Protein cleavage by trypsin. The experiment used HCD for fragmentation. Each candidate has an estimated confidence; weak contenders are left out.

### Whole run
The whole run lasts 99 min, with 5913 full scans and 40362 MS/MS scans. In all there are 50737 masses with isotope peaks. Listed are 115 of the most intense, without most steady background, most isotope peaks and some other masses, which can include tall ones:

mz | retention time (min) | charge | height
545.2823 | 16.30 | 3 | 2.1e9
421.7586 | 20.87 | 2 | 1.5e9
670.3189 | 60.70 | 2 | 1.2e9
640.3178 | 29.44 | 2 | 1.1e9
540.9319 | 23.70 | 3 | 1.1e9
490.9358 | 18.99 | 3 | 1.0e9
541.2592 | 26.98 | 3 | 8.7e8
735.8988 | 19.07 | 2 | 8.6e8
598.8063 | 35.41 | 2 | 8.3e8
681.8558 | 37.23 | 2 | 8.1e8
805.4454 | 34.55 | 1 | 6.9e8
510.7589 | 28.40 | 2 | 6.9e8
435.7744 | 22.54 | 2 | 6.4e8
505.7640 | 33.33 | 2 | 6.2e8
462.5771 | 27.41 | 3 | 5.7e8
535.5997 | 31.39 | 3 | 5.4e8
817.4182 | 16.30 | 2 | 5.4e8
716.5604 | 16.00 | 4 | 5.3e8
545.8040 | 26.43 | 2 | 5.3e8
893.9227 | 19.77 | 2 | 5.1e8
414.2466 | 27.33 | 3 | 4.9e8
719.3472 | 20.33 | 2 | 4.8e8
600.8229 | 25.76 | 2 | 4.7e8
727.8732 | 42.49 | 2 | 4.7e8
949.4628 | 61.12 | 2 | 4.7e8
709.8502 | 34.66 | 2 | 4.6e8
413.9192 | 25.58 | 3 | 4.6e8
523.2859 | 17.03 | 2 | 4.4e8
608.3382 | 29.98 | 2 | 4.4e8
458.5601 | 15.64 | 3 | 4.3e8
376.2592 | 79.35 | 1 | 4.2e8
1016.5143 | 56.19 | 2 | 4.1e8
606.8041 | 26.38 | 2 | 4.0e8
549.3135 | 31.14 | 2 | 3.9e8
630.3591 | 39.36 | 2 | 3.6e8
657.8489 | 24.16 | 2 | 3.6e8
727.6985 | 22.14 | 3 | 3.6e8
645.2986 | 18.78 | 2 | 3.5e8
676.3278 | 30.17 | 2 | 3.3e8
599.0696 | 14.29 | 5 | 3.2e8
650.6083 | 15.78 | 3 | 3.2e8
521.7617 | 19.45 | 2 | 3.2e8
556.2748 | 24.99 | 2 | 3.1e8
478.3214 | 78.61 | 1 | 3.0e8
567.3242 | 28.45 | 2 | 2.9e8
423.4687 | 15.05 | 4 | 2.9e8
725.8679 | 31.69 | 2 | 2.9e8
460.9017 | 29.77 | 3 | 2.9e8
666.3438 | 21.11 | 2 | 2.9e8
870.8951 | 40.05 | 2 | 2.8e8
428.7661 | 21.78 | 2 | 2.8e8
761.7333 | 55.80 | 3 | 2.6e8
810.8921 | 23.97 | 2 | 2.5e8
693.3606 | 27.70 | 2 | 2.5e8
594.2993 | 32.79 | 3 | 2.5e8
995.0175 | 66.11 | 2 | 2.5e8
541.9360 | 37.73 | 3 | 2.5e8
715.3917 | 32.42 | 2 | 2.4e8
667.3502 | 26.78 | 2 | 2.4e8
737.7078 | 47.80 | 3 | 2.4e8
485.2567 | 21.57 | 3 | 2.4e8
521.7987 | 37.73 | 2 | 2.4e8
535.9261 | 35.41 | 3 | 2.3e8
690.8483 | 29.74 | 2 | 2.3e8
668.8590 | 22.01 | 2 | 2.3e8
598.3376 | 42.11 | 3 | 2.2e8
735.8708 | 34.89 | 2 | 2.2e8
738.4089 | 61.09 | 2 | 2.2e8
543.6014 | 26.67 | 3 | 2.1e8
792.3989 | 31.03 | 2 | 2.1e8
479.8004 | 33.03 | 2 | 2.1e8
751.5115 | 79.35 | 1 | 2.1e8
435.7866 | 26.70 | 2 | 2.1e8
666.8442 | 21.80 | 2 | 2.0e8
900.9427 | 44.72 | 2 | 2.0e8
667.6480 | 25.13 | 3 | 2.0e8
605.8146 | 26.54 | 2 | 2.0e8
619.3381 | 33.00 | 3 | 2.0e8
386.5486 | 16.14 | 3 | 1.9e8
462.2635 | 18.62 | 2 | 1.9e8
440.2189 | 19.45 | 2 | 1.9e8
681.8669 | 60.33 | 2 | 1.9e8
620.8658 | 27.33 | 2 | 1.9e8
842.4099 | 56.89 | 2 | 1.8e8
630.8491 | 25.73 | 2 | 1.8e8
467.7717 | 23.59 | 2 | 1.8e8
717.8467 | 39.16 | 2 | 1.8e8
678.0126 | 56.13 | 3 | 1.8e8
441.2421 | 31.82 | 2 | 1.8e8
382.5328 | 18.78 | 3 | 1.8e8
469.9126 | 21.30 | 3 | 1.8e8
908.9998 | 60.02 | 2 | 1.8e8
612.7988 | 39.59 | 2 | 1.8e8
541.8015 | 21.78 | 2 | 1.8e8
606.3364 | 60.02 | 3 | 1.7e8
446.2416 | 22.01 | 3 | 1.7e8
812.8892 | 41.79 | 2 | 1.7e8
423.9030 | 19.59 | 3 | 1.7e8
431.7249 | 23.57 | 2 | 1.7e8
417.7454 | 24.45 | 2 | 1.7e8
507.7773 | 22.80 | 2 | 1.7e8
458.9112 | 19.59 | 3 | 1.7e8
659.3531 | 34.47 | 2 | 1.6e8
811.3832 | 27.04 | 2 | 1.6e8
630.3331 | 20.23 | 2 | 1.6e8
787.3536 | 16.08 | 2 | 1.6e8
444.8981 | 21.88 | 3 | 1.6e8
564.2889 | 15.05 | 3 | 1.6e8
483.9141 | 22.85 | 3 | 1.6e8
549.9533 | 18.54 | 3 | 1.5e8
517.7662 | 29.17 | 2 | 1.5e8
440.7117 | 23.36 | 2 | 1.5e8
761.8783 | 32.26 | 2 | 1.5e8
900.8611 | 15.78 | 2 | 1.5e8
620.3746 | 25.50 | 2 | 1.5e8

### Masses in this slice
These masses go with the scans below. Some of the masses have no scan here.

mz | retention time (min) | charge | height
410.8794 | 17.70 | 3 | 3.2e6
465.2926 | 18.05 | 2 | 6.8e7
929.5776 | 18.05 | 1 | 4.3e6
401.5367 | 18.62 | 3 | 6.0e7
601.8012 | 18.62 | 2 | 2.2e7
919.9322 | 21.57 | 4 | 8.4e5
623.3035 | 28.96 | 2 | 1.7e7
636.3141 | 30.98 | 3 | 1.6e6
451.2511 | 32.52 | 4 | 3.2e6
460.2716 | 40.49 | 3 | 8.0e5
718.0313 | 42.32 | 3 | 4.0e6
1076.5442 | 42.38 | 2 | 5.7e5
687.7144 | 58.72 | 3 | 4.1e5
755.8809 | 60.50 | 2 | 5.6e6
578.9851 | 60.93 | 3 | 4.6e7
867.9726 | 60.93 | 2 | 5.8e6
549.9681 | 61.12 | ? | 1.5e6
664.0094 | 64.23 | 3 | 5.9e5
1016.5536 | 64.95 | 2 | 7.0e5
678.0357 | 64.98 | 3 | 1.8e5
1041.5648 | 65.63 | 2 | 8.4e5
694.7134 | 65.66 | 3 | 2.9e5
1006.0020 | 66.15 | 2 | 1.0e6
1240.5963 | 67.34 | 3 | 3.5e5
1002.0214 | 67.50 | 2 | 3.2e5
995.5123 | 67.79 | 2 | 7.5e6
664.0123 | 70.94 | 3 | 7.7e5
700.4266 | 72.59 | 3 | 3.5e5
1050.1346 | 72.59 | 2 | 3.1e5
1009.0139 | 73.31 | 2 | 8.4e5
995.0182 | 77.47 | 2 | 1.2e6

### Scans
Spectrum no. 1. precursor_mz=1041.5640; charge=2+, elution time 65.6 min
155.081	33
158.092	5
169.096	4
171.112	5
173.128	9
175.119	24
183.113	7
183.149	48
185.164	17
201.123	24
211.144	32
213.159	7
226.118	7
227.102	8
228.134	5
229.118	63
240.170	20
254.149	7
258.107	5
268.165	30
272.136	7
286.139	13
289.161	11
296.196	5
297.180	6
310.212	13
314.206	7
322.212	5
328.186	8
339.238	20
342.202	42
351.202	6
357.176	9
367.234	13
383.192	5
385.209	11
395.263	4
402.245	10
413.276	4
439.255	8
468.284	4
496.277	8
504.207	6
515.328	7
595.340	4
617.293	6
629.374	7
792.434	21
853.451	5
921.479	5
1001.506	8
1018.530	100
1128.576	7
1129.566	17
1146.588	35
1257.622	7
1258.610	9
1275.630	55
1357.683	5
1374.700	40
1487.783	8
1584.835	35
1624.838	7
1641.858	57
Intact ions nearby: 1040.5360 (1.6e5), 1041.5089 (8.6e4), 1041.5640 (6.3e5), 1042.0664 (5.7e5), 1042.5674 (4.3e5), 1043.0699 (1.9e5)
Labelled peaks: 175.119: y1; 289.161: y2; 402.245: y3; 515.328: y4; 629.374: y5; 792.434: y6; 921.479: y7; 1018.530: y8; 1146.588: y9; 1275.630: y10; 1374.700: y11; 1487.783: y12; 1584.835: y13; 1641.858: y14; 229.118: b2; 342.202: b3; 595.340: b6; 158.092: y1-NH3; 272.136: y2-NH3; 1001.506: y8-NH3; 1128.576: y9-H2O; 1129.566: y9-NH3; 1257.622: y10-H2O; 1258.610: y10-NH3; 1357.683: y11-NH3; 1624.838: y14-NH3; 201.123: a2; 314.206: a3; 155.081: internal GP; 183.149: internal PI-CO; 185.164: internal LV-CO; 211.144: internal PI; 213.159: internal LV; 226.118: internal QP; 227.102: internal PE; 228.134: internal NL; 254.149: internal VGP; 258.107: internal EQ; 268.165: internal GPI; 310.212: internal PIV; 328.186: internal DLV; 357.176: internal VEQ; 367.234: internal LVGP; 385.209: internal DLVG; 439.255: internal PIVE; 504.207: internal PEYN; 617.293: internal PEYNL
ID: LDLVGPIVEQPEYNLLNR, probability 0.99

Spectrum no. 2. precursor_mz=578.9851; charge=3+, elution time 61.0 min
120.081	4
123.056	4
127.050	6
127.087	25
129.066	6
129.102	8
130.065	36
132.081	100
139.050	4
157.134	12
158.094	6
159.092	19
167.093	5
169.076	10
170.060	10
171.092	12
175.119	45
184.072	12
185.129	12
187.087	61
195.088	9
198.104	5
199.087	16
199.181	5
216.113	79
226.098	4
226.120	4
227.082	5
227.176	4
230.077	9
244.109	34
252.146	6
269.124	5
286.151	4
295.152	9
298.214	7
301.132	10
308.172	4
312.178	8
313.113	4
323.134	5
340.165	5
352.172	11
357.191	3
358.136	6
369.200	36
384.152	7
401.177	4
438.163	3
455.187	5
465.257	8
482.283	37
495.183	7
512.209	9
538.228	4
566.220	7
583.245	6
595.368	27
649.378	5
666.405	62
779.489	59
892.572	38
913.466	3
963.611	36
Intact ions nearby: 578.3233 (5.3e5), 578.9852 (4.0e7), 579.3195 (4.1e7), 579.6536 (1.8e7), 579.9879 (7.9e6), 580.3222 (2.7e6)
Labelled peaks: 175.119: y1; 312.178: y2; 369.200: y3; 482.283: y4; 595.368: y5; 666.405: y6; 779.489: y7; 892.572: y8; 963.611: y9; 244.109: b2; 301.132: b3; 158.094: y1-NH3; 295.152: y2-NH3; 352.172: y3-NH3; 465.257: y4-NH3; 649.378: y6-NH3; 226.098: b2-H2O; 216.113: a2; 129.066: internal GA; 157.134: internal AI-CO; 167.093: internal GH-CO; 185.129: internal AI; 195.088: internal GH; 199.181: internal II-CO; 227.176: internal II; 230.077: internal DN; 286.151: internal NK[Carbamyl]; 298.214: internal AII; 308.172: internal LGH; 357.191: internal NK[Carbamyl]A; 358.136: internal GADN; 401.177: internal DNK[Carbamyl]; 159.092: W immonium
ID: GWGADNK[Carbamyl]AIIAILGHR, probability 0.90

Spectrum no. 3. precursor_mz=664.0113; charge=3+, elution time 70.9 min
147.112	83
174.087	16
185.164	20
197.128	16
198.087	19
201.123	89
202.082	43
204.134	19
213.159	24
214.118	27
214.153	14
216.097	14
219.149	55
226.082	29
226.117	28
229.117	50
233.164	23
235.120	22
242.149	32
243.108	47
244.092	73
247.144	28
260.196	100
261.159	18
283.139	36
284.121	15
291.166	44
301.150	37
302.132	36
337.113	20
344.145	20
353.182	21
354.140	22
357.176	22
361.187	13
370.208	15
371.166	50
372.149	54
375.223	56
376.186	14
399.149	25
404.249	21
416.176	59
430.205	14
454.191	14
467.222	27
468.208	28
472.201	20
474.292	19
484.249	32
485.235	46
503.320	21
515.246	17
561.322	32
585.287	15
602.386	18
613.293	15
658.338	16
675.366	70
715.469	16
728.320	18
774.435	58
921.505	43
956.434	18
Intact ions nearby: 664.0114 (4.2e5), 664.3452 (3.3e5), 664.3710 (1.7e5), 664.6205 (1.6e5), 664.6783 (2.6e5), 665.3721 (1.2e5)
Labelled peaks: 147.112: y1; 260.196: y2; 375.223: y3; 474.292: y4; 561.322: y5; 675.366: y6; 774.435: y7; 921.505: y8; 243.108: b2; 372.149: b3; 485.235: b4; 613.293: b5; 728.320: b6; 956.434: b8; 226.082: b2-NH3; 354.140: b3-H2O; 467.222: b4-H2O; 468.208: b4-NH3; 658.338: p-NH3 3+; 283.139: internal VNS-H2O; 301.150: internal VNS; 302.132: internal SVD; 344.145: internal DLD; 357.176: internal LQD; 361.187: internal FVN; 376.186: internal DLF; 416.176: internal NSVD; 472.201: internal QDLD
ID: NQQ[Deamidated]LQDLDLFVNSVDLK, probability 0.30; else N[Deamidated]QQLQDLDLFVNSVDLK, probability 0.20; else N[Deamidated]QQLQDLDIFVNSVDIK, probability 0.20; else NQQLQ[Deamidated]DLDLFVNSVDLK, probability 0.20

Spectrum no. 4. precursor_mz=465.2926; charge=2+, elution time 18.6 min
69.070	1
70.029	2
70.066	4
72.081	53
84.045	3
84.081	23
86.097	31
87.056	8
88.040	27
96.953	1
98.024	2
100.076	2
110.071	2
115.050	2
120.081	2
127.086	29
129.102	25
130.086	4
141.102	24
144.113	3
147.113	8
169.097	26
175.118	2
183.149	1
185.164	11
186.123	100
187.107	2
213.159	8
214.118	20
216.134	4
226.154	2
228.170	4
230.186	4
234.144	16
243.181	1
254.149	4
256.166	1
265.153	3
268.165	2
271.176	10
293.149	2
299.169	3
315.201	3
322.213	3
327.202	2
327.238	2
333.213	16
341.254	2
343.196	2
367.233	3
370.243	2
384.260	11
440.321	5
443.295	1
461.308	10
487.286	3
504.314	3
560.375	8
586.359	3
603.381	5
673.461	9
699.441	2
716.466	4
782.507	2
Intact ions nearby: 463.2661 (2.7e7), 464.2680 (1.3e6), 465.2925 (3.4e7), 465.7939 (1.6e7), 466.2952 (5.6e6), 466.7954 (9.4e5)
Labelled peaks: 147.113: y1; 234.144: y2; 333.213: y3; 504.314: y4; 603.381: y5; 716.466: y6; 214.118: b2; 327.202: b3; 129.102: y1-H2O; 130.086: y1-NH3; 216.134: y2-H2O; 315.201: y3-H2O; 487.286: y4-NH3; 586.359: y5-NH3; 699.441: y6-NH3; 87.056: a1; 186.123: a2; 169.097: internal VS-H2O; 185.164: internal VI-CO; 187.107: internal VS; 213.159: internal VI; 243.181: internal VK[Carbamyl]-CO; 271.176: internal VK[Carbamyl]; 370.243: internal VK[Carbamyl]V; 384.260: internal IVK[Carbamyl]; 72.081: V immonium; 84.081: K-NH3 immonium; 86.097: L/I immonium
ID: NVIVK[Carbamyl]VSK, probability 0.85

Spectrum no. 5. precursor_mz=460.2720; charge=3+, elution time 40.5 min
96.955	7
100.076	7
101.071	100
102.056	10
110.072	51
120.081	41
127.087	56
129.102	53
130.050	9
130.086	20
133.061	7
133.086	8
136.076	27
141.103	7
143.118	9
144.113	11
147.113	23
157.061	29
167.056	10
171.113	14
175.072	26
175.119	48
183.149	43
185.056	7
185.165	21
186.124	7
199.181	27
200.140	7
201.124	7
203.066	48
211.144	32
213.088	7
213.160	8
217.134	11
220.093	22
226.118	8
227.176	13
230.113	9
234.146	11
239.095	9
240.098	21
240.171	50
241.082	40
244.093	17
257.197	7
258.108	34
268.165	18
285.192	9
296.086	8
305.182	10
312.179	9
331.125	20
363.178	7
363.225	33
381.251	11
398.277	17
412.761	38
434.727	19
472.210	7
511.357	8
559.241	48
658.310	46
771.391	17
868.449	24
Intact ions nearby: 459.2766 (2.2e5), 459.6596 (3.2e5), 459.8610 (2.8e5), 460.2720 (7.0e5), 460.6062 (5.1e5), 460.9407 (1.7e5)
Labelled peaks: 175.119: y1; 312.179: y2; 472.210: y3; 559.241: y4; 658.310: y5; 771.391: y6; 868.449: y7; 434.727: y7 2+; 285.192: b2; 398.277: b3; 511.357: b4; 268.165: b2-NH3; 381.251: b3-NH3; 144.113: a1; 257.197: a2; 110.072: H immonium
ID: K[Carbamyl]LLLPLVSC[Carbamidomethyl]HR, probability 0.70

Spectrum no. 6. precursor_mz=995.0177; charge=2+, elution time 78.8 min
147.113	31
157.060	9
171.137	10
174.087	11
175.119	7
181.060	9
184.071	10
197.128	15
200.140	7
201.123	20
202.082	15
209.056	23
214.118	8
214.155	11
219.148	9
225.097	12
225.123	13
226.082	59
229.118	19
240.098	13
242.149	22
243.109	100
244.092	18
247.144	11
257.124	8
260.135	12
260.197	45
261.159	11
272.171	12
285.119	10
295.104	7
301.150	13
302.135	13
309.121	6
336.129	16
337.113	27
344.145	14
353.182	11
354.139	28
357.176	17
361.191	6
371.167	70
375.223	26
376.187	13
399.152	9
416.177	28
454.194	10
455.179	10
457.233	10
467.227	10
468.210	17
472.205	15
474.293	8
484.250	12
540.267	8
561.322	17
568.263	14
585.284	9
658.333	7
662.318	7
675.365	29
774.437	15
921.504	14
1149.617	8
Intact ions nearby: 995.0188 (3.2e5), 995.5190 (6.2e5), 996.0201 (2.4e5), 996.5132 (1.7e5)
Labelled peaks: 147.113: y1; 260.197: y2; 375.223: y3; 474.293: y4; 561.322: y5; 675.365: y6; 774.437: y7; 921.504: y8; 1149.617: y10; 243.109: b2; 371.167: b3; 484.250: b4; 658.333: y6-NH3; 225.097: b2-H2O; 226.082: b2-NH3; 354.139: b3-NH3; 467.227: b4-NH3; 174.087: internal NS-CO; 184.071: internal NS-H2O; 201.123: internal DL-CO; 202.082: internal NS; 214.118: internal VN; 214.155: internal QL-CO; 219.148: internal FV-CO; 229.118: internal DL; 242.149: internal QL; 244.092: internal QD; 247.144: internal FV; 257.124: internal QQ; 261.159: internal IF; 301.150: internal VNS; 302.135: internal SVD; 344.145: internal DLD; 357.176: internal LQD; 376.187: internal DIF; 416.177: internal NSVD; 457.233: internal DLDI; 472.205: internal QDLD
ID: NQQLQDLDIFVNSVDIK, probability 0.75; else NQQLQDLDLFVNSVDLK, probability 0.25
The I/L forms fit the peaks equally well.

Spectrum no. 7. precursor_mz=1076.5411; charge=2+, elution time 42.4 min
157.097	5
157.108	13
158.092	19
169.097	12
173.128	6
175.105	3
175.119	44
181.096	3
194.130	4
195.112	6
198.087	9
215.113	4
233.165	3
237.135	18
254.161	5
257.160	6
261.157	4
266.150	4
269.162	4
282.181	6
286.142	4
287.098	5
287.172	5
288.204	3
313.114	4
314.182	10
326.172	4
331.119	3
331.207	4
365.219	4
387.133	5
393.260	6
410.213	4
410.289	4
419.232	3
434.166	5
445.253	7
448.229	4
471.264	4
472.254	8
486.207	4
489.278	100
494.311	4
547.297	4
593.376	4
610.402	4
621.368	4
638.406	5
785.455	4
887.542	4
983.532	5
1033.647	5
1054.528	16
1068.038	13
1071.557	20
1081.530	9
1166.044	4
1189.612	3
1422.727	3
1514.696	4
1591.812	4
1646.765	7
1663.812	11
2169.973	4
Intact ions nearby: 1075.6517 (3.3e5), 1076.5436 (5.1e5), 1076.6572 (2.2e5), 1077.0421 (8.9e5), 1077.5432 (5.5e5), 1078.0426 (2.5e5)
Labelled peaks: 175.119: y1; 331.207: y3; 489.278: y5; 1081.530: y10; 1514.696: y14; 254.161: b2; 638.406: b6; 785.455: b7; 1071.557: b10; 1663.812: b15; 157.108: y1-H2O; 158.092: y1-NH3; 257.160: y2-NH3; 314.182: y3-NH3; 471.264: y5-H2O; 472.254: y5-NH3; 237.135: b2-NH3; 621.368: b6-NH3; 1054.528: b10-NH3; 1646.765: b15-NH3; 610.402: a6; 1068.038: p-NH3 2+; 157.097: internal GV; 169.097: internal PA; 282.181: internal PAL; 287.098: internal GND; 434.166: internal FGND
ID: RPALTVFGNDYNTVDGTGVR, probability 0.90

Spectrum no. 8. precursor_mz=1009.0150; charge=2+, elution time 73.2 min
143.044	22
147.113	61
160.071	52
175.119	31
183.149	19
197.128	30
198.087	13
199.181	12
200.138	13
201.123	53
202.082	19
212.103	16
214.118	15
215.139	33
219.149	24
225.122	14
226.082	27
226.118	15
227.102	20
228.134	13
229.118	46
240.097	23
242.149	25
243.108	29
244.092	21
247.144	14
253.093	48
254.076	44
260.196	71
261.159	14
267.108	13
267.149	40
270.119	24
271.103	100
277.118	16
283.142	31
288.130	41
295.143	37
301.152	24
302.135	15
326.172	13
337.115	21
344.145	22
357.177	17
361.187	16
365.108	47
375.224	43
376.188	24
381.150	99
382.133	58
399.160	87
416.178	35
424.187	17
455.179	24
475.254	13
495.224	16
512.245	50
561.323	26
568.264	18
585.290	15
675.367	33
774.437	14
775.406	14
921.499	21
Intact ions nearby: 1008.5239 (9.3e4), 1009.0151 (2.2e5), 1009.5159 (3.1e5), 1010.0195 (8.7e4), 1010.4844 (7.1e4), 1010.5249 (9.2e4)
Labelled peaks: 147.113: y1; 260.196: y2; 375.224: y3; 561.323: y5; 675.367: y6; 774.437: y7; 921.499: y8; 143.044: b1; 271.103: b2; 399.160: b3; 512.245: b4; 253.093: b2-H2O; 254.076: b2-NH3; 381.150: b3-H2O; 382.133: b3-NH3; 495.224: b4-NH3; 243.108: a2; 201.123: internal DL-CO; 202.082: internal NS; 214.118: internal VN; 219.149: internal FV-CO; 229.118: internal DL; 242.149: internal QL; 244.092: internal QD; 247.144: internal FV; 261.159: internal LF; 283.142: internal VNS-H2O; 301.152: internal VNS; 302.135: internal SVD; 344.145: internal DLD; 357.177: internal LQD; 361.187: internal FVN; 376.188: internal DLF; 416.178: internal NSVD; 475.254: internal DLFV
ID: [Formyl]-NQQLQDLDLFVNSVDLK, probability 0.45; else [Formyl]-NQQLQDLDIFVNSVDIK, probability 0.45
The I/L forms fit the peaks equally well.

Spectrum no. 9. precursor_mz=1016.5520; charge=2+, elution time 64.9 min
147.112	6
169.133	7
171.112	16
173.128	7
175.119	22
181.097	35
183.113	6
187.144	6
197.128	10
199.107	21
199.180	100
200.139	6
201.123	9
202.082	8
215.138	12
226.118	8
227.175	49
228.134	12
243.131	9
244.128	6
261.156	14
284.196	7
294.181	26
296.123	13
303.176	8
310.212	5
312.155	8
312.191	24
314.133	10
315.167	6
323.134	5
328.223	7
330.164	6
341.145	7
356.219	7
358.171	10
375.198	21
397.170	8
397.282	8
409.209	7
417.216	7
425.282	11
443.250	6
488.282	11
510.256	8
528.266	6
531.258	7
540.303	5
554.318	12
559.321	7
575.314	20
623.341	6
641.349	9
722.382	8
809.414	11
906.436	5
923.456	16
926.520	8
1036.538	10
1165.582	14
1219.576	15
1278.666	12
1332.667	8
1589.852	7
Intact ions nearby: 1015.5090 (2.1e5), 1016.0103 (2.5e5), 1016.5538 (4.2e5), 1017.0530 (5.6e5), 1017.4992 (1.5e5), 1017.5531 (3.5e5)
Labelled peaks: 147.112: y1; 261.156: y2; 375.198: y3; 488.282: y4; 575.314: y5; 722.382: y6; 809.414: y7; 923.456: y8; 1036.538: y9; 1165.582: y10; 1278.666: y11; 1589.852: y14; 227.175: b2; 328.223: b3; 443.250: b4; 540.303: b5; 641.349: b6; 244.128: y2-NH3; 358.171: y3-NH3; 906.436: y8-NH3; 510.256: y9-NH3 2+; 310.212: b3-H2O; 623.341: b6-H2O; 199.180: a2; 171.112: internal PT-CO; 173.128: internal SL-CO; 181.097: internal PT-H2O; 183.113: internal SL-H2O; 187.144: internal IT-CO; 197.128: internal IT-H2O; 199.107: internal PT; 200.139: internal IN-CO; 201.123: internal SL; 202.082: internal NS; 215.138: internal IT; 228.134: internal IN; 243.131: internal LE; 294.181: internal PTL-H2O; 296.123: internal TDP-H2O; 312.155: internal ITD-H2O; 312.191: internal PTL; 314.133: internal TDP; 315.167: internal INS; 330.164: internal ITD; 356.219: internal LLE; 554.318: internal PTLLE
ID: IITDPTLLEINSFSLNNK, probability 0.99

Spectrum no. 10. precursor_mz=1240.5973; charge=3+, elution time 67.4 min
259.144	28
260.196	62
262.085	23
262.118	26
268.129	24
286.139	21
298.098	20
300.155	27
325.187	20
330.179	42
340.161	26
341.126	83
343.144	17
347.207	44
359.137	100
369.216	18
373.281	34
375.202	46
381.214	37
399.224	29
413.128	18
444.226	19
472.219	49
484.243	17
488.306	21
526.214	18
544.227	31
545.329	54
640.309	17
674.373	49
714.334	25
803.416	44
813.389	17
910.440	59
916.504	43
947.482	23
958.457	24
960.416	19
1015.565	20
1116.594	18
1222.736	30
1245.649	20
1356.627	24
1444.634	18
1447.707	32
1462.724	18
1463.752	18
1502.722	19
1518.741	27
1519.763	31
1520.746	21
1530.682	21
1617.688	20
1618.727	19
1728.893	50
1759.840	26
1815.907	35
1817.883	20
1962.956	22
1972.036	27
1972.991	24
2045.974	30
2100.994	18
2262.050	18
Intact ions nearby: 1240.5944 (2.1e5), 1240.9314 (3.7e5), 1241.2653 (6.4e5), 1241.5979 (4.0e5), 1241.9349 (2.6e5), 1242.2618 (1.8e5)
Labelled peaks: 260.196: y2; 373.281: y3; 488.306: y4; 545.329: y5; 674.373: y6; 803.416: y7; 916.504: y8; 1015.565: y9; 1116.594: y10; 1245.649: y11; 1447.707: y13; 1518.741: y14; 1728.893: y16; 1815.907: y17; 1962.956: y18; 375.202: b4; 347.207: a4; 286.139: internal GDI; 341.126: internal PTC[Carbamidomethyl]-H2O; 359.137: internal PTC[Carbamidomethyl]; 399.224: internal GDIL; 472.219: internal PTC[Carbamidomethyl]I; 484.243: internal PLASD
ID: GVAFPTC[Carbamidomethyl]ISVNNTVC[Carbamidomethyl]HFSPLASDETVLEEGDILK, probability 0.90

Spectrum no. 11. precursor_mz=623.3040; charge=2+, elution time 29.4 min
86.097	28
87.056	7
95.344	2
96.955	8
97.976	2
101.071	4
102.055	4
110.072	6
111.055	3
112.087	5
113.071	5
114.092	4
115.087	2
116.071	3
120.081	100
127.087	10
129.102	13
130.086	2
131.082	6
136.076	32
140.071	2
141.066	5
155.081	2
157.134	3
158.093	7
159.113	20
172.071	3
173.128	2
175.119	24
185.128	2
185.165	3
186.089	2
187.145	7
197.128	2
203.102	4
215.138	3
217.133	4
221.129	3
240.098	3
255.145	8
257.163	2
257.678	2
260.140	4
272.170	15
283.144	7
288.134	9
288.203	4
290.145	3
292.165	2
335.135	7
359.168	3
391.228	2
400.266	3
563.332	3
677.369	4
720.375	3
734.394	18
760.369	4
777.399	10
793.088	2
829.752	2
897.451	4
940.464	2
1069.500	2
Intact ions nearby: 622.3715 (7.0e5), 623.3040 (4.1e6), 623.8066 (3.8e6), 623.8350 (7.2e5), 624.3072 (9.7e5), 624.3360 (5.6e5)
Labelled peaks: none
ID: no peptide assigned

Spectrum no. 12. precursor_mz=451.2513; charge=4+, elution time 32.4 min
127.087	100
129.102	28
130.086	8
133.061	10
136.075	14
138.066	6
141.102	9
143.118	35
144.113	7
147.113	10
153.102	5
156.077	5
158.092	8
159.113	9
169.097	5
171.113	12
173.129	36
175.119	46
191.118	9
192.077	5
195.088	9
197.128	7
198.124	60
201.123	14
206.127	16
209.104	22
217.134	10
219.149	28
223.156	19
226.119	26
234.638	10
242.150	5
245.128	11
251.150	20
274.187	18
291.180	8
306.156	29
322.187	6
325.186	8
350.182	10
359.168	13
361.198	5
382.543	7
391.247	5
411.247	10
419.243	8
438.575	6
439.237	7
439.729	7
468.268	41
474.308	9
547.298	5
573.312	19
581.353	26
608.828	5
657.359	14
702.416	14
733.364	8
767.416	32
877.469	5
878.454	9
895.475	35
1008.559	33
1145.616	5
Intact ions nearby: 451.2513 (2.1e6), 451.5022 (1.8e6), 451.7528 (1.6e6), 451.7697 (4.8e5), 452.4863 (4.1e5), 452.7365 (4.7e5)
Labelled peaks: 175.119: y1; 274.187: y2; 411.247: y3; 206.127: y3 2+; 468.268: y4; 234.638: y4 2+; 581.353: y5; 291.180: y5 2+; 767.416: y7; 895.475: y8; 1008.559: y9; 1145.616: y10; 573.312: y10 2+; 382.543: y10 3+; 608.828: y11 2+; 438.575: y12 3+; 158.092: y1-NH3; 877.469: y8-H2O; 878.454: y8-NH3; 439.237: y8-H2O 2+; 439.729: y8-NH3 2+; 226.119: b2-NH3; 325.186: b3-NH3; 144.113: a1; 306.156: internal PAH; 322.187: internal AHL; 419.243: internal PAHL; 547.298: internal PAHLQ
ID: K[Carbamyl]AVFPAHLQGELGHVR, probability 0.60; else [Carbamyl]-KAVFPAHLQGELGHVR, probability 0.25
These differ only in where the modification sits.

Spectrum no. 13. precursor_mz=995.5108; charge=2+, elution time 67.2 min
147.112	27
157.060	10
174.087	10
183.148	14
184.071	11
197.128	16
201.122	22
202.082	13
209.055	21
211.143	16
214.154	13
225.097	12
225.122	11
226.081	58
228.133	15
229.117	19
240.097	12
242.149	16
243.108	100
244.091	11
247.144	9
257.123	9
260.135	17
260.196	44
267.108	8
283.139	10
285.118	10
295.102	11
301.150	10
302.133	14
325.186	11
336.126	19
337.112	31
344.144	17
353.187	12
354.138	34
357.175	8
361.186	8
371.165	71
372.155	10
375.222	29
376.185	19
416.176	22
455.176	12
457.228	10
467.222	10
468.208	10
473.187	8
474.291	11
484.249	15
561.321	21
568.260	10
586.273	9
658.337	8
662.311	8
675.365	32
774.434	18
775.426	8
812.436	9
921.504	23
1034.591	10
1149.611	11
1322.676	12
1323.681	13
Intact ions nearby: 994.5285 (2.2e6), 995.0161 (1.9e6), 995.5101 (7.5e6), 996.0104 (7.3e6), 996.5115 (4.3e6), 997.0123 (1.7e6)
Labelled peaks: 147.112: y1; 260.196: y2; 375.222: y3; 474.291: y4; 561.321: y5; 675.365: y6; 774.434: y7; 921.504: y8; 1034.591: y9; 1149.611: y10; 243.108: b2; 371.165: b3; 484.249: b4; 658.337: y6-NH3; 225.097: b2-H2O; 226.081: b2-NH3; 354.138: b3-NH3; 467.222: b4-NH3; 174.087: internal NS-CO; 184.071: internal NS-H2O; 201.122: internal DL-CO; 202.082: internal NS; 214.154: internal QL-CO; 229.117: internal DL; 242.149: internal QL; 247.144: internal FV; 257.123: internal QQ; 283.139: internal VNS-H2O; 301.150: internal VNS; 302.133: internal SVD; 344.144: internal DLD; 361.186: internal FVN; 376.185: internal DLF; 416.176: internal NSVD; 457.228: internal DLDL; 473.187: internal Q[Deamidated]DLD
ID: NQQLQ[Deamidated]DLDLFVNSVDLK, probability 0.40; else NQQLQ[Deamidated]DLDIFVNSVDIK, probability 0.40; else NQQLQDLDLFVNSVDLK via the M+1 peak, probability 0.15

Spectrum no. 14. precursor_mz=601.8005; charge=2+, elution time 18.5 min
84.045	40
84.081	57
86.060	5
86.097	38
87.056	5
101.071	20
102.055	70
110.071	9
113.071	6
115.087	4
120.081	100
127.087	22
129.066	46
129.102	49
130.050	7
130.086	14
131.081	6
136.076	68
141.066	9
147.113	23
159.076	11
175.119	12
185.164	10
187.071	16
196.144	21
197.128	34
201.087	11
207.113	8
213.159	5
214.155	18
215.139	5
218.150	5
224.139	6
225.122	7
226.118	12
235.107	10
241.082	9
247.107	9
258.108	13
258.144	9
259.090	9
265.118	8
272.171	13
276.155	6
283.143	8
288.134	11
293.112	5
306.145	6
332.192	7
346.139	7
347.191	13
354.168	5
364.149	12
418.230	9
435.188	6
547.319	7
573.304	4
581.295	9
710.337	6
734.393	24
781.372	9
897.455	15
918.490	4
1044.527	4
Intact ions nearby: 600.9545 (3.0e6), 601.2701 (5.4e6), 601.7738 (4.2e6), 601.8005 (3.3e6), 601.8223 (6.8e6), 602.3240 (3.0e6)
Labelled peaks: 175.119: y1; 272.171: y2; 734.393: y6; 897.455: y7; 1044.527: y8; 159.076: b2; 306.145: b3; 141.066: b2-H2O; 288.134: b3-H2O; 131.081: a2; 84.081: K-NH3 immonium; 87.056: N immonium; 120.081: F immonium; 136.076: Y immonium
ID: GTFYGNYKPR, probability 0.99

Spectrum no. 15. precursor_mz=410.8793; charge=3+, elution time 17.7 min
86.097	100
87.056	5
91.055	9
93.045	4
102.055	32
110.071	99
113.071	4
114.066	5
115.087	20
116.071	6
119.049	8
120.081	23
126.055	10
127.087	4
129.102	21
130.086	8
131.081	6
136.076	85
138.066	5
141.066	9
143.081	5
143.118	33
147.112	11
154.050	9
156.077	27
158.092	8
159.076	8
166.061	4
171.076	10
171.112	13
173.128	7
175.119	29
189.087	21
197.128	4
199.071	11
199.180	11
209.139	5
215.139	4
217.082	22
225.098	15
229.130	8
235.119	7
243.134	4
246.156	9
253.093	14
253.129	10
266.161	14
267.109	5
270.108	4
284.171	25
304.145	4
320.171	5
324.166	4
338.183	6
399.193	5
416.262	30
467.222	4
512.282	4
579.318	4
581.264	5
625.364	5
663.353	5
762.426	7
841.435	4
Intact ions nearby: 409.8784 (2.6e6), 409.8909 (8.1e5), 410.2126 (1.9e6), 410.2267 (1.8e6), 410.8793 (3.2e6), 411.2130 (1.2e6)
Labelled peaks: 175.119: y1; 246.156: y2; 416.262: y4; 579.318: y5; 338.183: b3; 467.222: b4; 581.264: b5; 158.092: y1-NH3; 229.130: y2-NH3; 320.171: b3-H2O; 173.128: a2; 143.118: internal GL-CO; 171.112: internal GL; 267.109: internal HE; 86.097: L/I immonium; 87.056: N immonium; 102.055: E immonium; 110.071: H immonium; 136.076: Y immonium
ID: SIHENAYGLAR, probability 0.95

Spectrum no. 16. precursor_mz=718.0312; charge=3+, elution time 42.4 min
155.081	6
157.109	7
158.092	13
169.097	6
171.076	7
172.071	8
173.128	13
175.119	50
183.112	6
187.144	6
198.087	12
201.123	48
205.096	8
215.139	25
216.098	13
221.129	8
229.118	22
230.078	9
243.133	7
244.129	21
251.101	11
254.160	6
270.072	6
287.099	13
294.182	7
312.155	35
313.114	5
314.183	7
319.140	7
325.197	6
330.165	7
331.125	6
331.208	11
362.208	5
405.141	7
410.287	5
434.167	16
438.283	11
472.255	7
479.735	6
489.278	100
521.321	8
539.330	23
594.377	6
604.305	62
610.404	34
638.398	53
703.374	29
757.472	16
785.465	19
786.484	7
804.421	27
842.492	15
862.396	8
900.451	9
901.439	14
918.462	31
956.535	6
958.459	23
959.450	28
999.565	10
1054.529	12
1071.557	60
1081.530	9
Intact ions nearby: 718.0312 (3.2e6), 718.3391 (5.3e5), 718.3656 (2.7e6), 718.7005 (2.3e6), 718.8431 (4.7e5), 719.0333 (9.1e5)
The same neutral mass as scan 7, at another charge and at about the same time. Shared peaks include that scan's b2, b6, b7, b10, y1, y3, y5 and y10.
Labelled peaks: 175.119: y1; 331.208: y3; 489.278: y5; 604.305: y6; 703.374: y7; 804.421: y8; 918.462: y9; 1081.530: y10; 254.160: b2; 325.197: b3; 438.283: b4; 539.330: b5; 638.398: b6; 785.465: b7; 842.492: b8; 956.535: b9; 1071.557: b10; 157.109: y1-H2O; 158.092: y1-NH3; 314.183: y3-NH3; 472.255: y5-NH3; 900.451: y9-H2O; 901.439: y9-NH3; 521.321: b5-H2O; 1054.529: b10-NH3; 410.287: a4; 610.404: a6; 757.472: a7; 169.097: internal PA; 172.071: internal GN; 173.128: internal TV-CO; 183.112: internal TV-H2O; 187.144: internal LT-CO; 198.087: internal NT-H2O; 201.123: internal TV; 205.096: internal FG; 215.139: internal LT; 216.098: internal NT; 230.078: internal ND; 287.099: internal GND; 319.140: internal FGN; 331.125: internal DGTG; 434.167: internal FGND
ID: RPALTVFGNDYNTVDGTGVR, probability 0.99

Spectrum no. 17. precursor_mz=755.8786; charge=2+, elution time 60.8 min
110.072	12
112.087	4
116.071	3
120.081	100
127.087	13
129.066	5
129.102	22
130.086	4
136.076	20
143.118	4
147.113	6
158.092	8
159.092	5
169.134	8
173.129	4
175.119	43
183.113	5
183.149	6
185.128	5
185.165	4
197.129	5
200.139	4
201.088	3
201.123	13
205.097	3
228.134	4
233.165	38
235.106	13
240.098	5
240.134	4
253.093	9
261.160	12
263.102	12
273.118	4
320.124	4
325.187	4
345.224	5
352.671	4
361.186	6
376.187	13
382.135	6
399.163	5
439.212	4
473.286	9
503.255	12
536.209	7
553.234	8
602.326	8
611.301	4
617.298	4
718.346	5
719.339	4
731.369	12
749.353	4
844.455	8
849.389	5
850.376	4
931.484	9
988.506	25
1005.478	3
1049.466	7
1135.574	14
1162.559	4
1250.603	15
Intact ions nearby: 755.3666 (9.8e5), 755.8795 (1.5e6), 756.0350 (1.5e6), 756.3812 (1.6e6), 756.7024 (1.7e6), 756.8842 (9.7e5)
Labelled peaks: 147.113: y1; 844.455: y9; 931.484: y10; 988.506: y11; 1135.574: y12; 261.160: b2; 376.187: b3; 1250.603: b13; 129.102: y1-H2O; 130.086: y1-NH3; 233.165: a2; 320.124: internal DFG; 120.081: F immonium
ID: FLDFGSSAPSVAANK, probability 0.99

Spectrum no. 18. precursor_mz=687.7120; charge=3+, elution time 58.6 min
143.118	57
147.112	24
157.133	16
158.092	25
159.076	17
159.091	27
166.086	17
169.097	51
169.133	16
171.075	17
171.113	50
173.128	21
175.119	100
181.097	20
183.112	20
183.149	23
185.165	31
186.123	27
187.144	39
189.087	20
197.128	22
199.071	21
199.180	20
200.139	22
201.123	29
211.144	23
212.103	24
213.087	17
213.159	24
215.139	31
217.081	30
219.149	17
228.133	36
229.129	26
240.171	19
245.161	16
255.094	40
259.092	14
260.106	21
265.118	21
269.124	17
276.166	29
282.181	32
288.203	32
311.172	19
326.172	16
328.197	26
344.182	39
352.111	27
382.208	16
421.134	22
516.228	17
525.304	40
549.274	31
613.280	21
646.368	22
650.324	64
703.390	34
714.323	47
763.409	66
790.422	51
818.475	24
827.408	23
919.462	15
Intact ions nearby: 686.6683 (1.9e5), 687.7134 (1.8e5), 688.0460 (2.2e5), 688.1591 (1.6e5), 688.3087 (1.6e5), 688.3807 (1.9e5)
Labelled peaks: none
ID: unknown

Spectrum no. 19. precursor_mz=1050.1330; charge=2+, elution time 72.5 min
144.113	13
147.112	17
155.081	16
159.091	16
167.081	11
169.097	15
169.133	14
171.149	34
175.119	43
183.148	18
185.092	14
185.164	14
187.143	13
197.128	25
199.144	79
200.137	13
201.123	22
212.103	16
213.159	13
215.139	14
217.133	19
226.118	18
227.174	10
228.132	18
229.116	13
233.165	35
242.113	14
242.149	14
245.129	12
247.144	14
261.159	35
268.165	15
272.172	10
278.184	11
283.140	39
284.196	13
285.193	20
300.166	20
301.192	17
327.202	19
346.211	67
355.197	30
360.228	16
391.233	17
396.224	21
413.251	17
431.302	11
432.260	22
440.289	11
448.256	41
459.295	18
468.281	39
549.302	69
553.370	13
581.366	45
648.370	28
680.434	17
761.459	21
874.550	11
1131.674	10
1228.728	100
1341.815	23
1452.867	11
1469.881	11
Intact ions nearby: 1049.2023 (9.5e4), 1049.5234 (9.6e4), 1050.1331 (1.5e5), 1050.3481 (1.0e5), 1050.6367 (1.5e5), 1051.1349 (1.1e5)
Labelled peaks: none
ID: unidentified

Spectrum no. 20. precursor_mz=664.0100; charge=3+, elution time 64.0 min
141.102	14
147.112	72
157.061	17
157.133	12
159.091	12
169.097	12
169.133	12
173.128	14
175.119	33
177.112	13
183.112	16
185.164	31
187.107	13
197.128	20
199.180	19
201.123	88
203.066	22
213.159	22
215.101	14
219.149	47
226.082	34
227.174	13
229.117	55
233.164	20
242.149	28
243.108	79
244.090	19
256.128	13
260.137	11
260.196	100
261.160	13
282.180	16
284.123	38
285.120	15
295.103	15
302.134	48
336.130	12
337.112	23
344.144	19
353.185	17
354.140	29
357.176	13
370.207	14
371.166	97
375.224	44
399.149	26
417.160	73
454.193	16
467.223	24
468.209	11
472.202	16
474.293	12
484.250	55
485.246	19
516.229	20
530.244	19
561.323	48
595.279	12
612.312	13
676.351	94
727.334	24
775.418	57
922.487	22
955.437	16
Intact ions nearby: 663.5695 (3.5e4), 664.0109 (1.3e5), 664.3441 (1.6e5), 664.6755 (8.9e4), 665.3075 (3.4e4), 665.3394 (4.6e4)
Labelled peaks: 147.112: y1; 260.196: y2; 375.224: y3; 474.293: y4; 561.323: y5; 676.351: y6; 775.418: y7; 922.487: y8; 243.108: b2; 371.166: b3; 484.250: b4; 612.312: b5; 727.334: b6; 955.437: b8; 226.082: b2-NH3; 354.140: b3-NH3; 467.223: b4-NH3; 595.279: b5-NH3; 169.097: internal SV-H2O; 187.107: internal SV; 201.123: internal DL-CO; 203.066: internal N[Deamidated]S; 215.101: internal VN[Deamidated]; 229.117: internal DL; 233.164: internal LF-CO; 242.149: internal QL; 244.090: internal QD; 261.160: internal LF; 284.123: internal VN[Deamidated]S-H2O; 302.134: internal VN[Deamidated]S; 344.144: internal DLD; 357.176: internal LQD; 370.207: internal QQL; 417.160: internal N[Deamidated]SVD; 472.202: internal QDLD
ID: NQQLQDLDLFVN[Deamidated]SVDLK, probability 0.50; else NQQLQDLDIFVN[Deamidated]SVDIK, probability 0.50
The I/L forms fit the peaks equally well.

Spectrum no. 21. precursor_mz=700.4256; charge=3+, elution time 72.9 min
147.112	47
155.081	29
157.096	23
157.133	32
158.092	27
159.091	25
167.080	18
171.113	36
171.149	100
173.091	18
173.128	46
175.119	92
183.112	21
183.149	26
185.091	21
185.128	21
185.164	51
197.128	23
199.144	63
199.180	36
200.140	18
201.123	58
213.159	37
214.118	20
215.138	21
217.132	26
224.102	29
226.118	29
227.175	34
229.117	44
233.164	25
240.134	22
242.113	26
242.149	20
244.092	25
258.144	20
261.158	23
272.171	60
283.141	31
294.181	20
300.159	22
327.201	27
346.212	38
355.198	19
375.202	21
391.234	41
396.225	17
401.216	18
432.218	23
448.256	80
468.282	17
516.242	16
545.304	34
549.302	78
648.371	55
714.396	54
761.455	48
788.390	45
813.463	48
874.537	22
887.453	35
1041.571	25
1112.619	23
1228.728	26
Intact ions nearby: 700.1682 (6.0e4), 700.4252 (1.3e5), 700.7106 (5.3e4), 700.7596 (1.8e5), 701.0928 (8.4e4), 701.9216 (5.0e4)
Labelled peaks: 147.112: y1; 294.181: y2; 391.234: y3; 448.256: y4; 549.302: y5; 648.371: y6; 761.455: y7; 874.537: y8; 1228.728: y12; 199.144: b2; 346.212: b3; 171.149: a2; 224.102: internal PSG-H2O; 240.134: internal SGL-H2O; 242.113: internal PSG; 258.144: internal SGL; 355.198: internal LPSG; 468.282: internal PSGLL
ID: VVFLK[Carbamyl]QLPSGLLLVTGPFK, probability 0.90

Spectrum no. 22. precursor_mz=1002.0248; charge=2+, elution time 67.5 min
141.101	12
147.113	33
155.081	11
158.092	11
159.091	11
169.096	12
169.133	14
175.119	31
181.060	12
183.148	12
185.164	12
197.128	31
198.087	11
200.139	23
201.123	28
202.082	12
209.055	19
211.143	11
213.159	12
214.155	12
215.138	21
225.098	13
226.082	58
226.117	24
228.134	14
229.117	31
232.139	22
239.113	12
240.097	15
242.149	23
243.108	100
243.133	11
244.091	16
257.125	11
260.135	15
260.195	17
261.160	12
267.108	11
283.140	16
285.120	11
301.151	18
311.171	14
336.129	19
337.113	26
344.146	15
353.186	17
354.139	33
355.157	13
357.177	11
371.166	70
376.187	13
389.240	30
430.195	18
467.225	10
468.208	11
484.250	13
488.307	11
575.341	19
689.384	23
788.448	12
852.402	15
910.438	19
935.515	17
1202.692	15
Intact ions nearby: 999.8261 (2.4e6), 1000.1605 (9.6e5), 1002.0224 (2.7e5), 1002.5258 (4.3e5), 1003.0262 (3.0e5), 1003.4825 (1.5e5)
Labelled peaks: none
ID: none found

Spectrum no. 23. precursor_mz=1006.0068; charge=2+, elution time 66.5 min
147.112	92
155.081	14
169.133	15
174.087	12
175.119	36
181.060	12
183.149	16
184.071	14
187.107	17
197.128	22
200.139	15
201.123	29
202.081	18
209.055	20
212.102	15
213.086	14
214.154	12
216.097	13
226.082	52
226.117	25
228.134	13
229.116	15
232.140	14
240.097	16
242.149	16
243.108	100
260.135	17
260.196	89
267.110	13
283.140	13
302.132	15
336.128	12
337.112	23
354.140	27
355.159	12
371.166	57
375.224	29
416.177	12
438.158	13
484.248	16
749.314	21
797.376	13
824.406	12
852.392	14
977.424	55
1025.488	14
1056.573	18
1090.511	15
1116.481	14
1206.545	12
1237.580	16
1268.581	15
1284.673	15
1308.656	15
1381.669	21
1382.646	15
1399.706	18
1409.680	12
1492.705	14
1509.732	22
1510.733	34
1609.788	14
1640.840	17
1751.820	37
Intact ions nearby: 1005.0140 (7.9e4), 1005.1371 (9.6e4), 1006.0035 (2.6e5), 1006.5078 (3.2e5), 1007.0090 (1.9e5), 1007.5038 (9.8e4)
Labelled peaks: 147.112: y1; 260.196: y2; 375.224: y3; 1284.673: y11; 1399.706: y12; 1640.840: y14; 243.108: b2; 371.166: b3; 484.248: b4; 977.424: b8; 1090.511: b9; 1237.580: b10; 1751.820: b15; 1510.733: y13-NH3; 226.082: b2-NH3; 354.140: b3-NH3; 174.087: internal NS-CO; 184.071: internal NS-H2O; 187.107: internal SV; 201.123: internal DL-CO; 202.081: internal NS; 214.154: internal QL-CO; 229.116: internal DL; 242.149: internal QL; 302.132: internal SVD; 416.177: internal NSVD
ID: NQQLQDLDLFVNSVDLK, carrying a sodium ion in place of a proton (+21.982 Da) at an undetermined site, probability 0.45; else NQQLQDLDIFVNSVDIK, carrying a sodium ion in place of a proton (+21.982 Da) at an undetermined site, probability 0.45
The I/L forms fit the peaks equally well.

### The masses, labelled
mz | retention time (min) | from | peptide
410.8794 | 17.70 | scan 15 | SIHENAYGLAR
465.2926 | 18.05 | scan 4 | NVIVK[Carbamyl]VSK
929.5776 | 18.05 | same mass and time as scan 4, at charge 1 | NVIVK[Carbamyl]VSK
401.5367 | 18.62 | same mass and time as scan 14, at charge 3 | GTFYGNYKPR
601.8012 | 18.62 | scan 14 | GTFYGNYKPR
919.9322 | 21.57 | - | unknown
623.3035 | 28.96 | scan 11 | unknown
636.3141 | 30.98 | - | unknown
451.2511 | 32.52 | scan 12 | K[Carbamyl]AVFPAHLQGELGHVR (site uncertain)
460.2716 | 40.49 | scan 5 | K[Carbamyl]LLLPLVSC[Carbamidomethyl]HR (uncertain)
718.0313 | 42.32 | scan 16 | RPALTVFGNDYNTVDGTGVR
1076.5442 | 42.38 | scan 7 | RPALTVFGNDYNTVDGTGVR
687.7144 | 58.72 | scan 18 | unknown
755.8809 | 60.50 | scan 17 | FLDFGSSAPSVAANK
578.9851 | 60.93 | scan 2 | GWGADNK[Carbamyl]AIIAILGHR
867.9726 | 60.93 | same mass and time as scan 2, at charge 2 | GWGADNK[Carbamyl]AIIAILGHR
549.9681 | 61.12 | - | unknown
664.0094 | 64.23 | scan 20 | NQQLQDLDLFVN[Deamidated]SVDLK (I or L uncertain)
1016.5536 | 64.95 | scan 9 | IITDPTLLEINSFSLNNK
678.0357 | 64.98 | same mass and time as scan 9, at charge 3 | IITDPTLLEINSFSLNNK
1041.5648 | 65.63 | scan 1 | LDLVGPIVEQPEYNLLNR
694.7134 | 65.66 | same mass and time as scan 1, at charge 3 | LDLVGPIVEQPEYNLLNR
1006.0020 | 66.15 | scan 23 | NQQLQDLDLFVNSVDLK with a sodium ion in place of a proton (+21.982 Da) (unlocalised) (I or L uncertain)
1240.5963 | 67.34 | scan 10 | GVAFPTC[Carbamidomethyl]ISVNNTVC[Carbamidomethyl]HFSPLASDETVLEEGDILK
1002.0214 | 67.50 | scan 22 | unknown
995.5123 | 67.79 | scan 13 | NQQLQ[Deamidated]DLDLFVNSVDLK (I or L uncertain)
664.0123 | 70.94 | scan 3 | NQQ[Deamidated]LQDLDLFVNSVDLK (site uncertain)
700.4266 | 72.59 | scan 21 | VVFLK[Carbamyl]QLPSGLLLVTGPFK
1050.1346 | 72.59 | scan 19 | unknown
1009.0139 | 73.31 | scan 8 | [Formyl]-NQQLQDLDLFVNSVDLK (I or L uncertain)
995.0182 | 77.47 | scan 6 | NQQLQDLDIFVNSVDIK (I or L uncertain)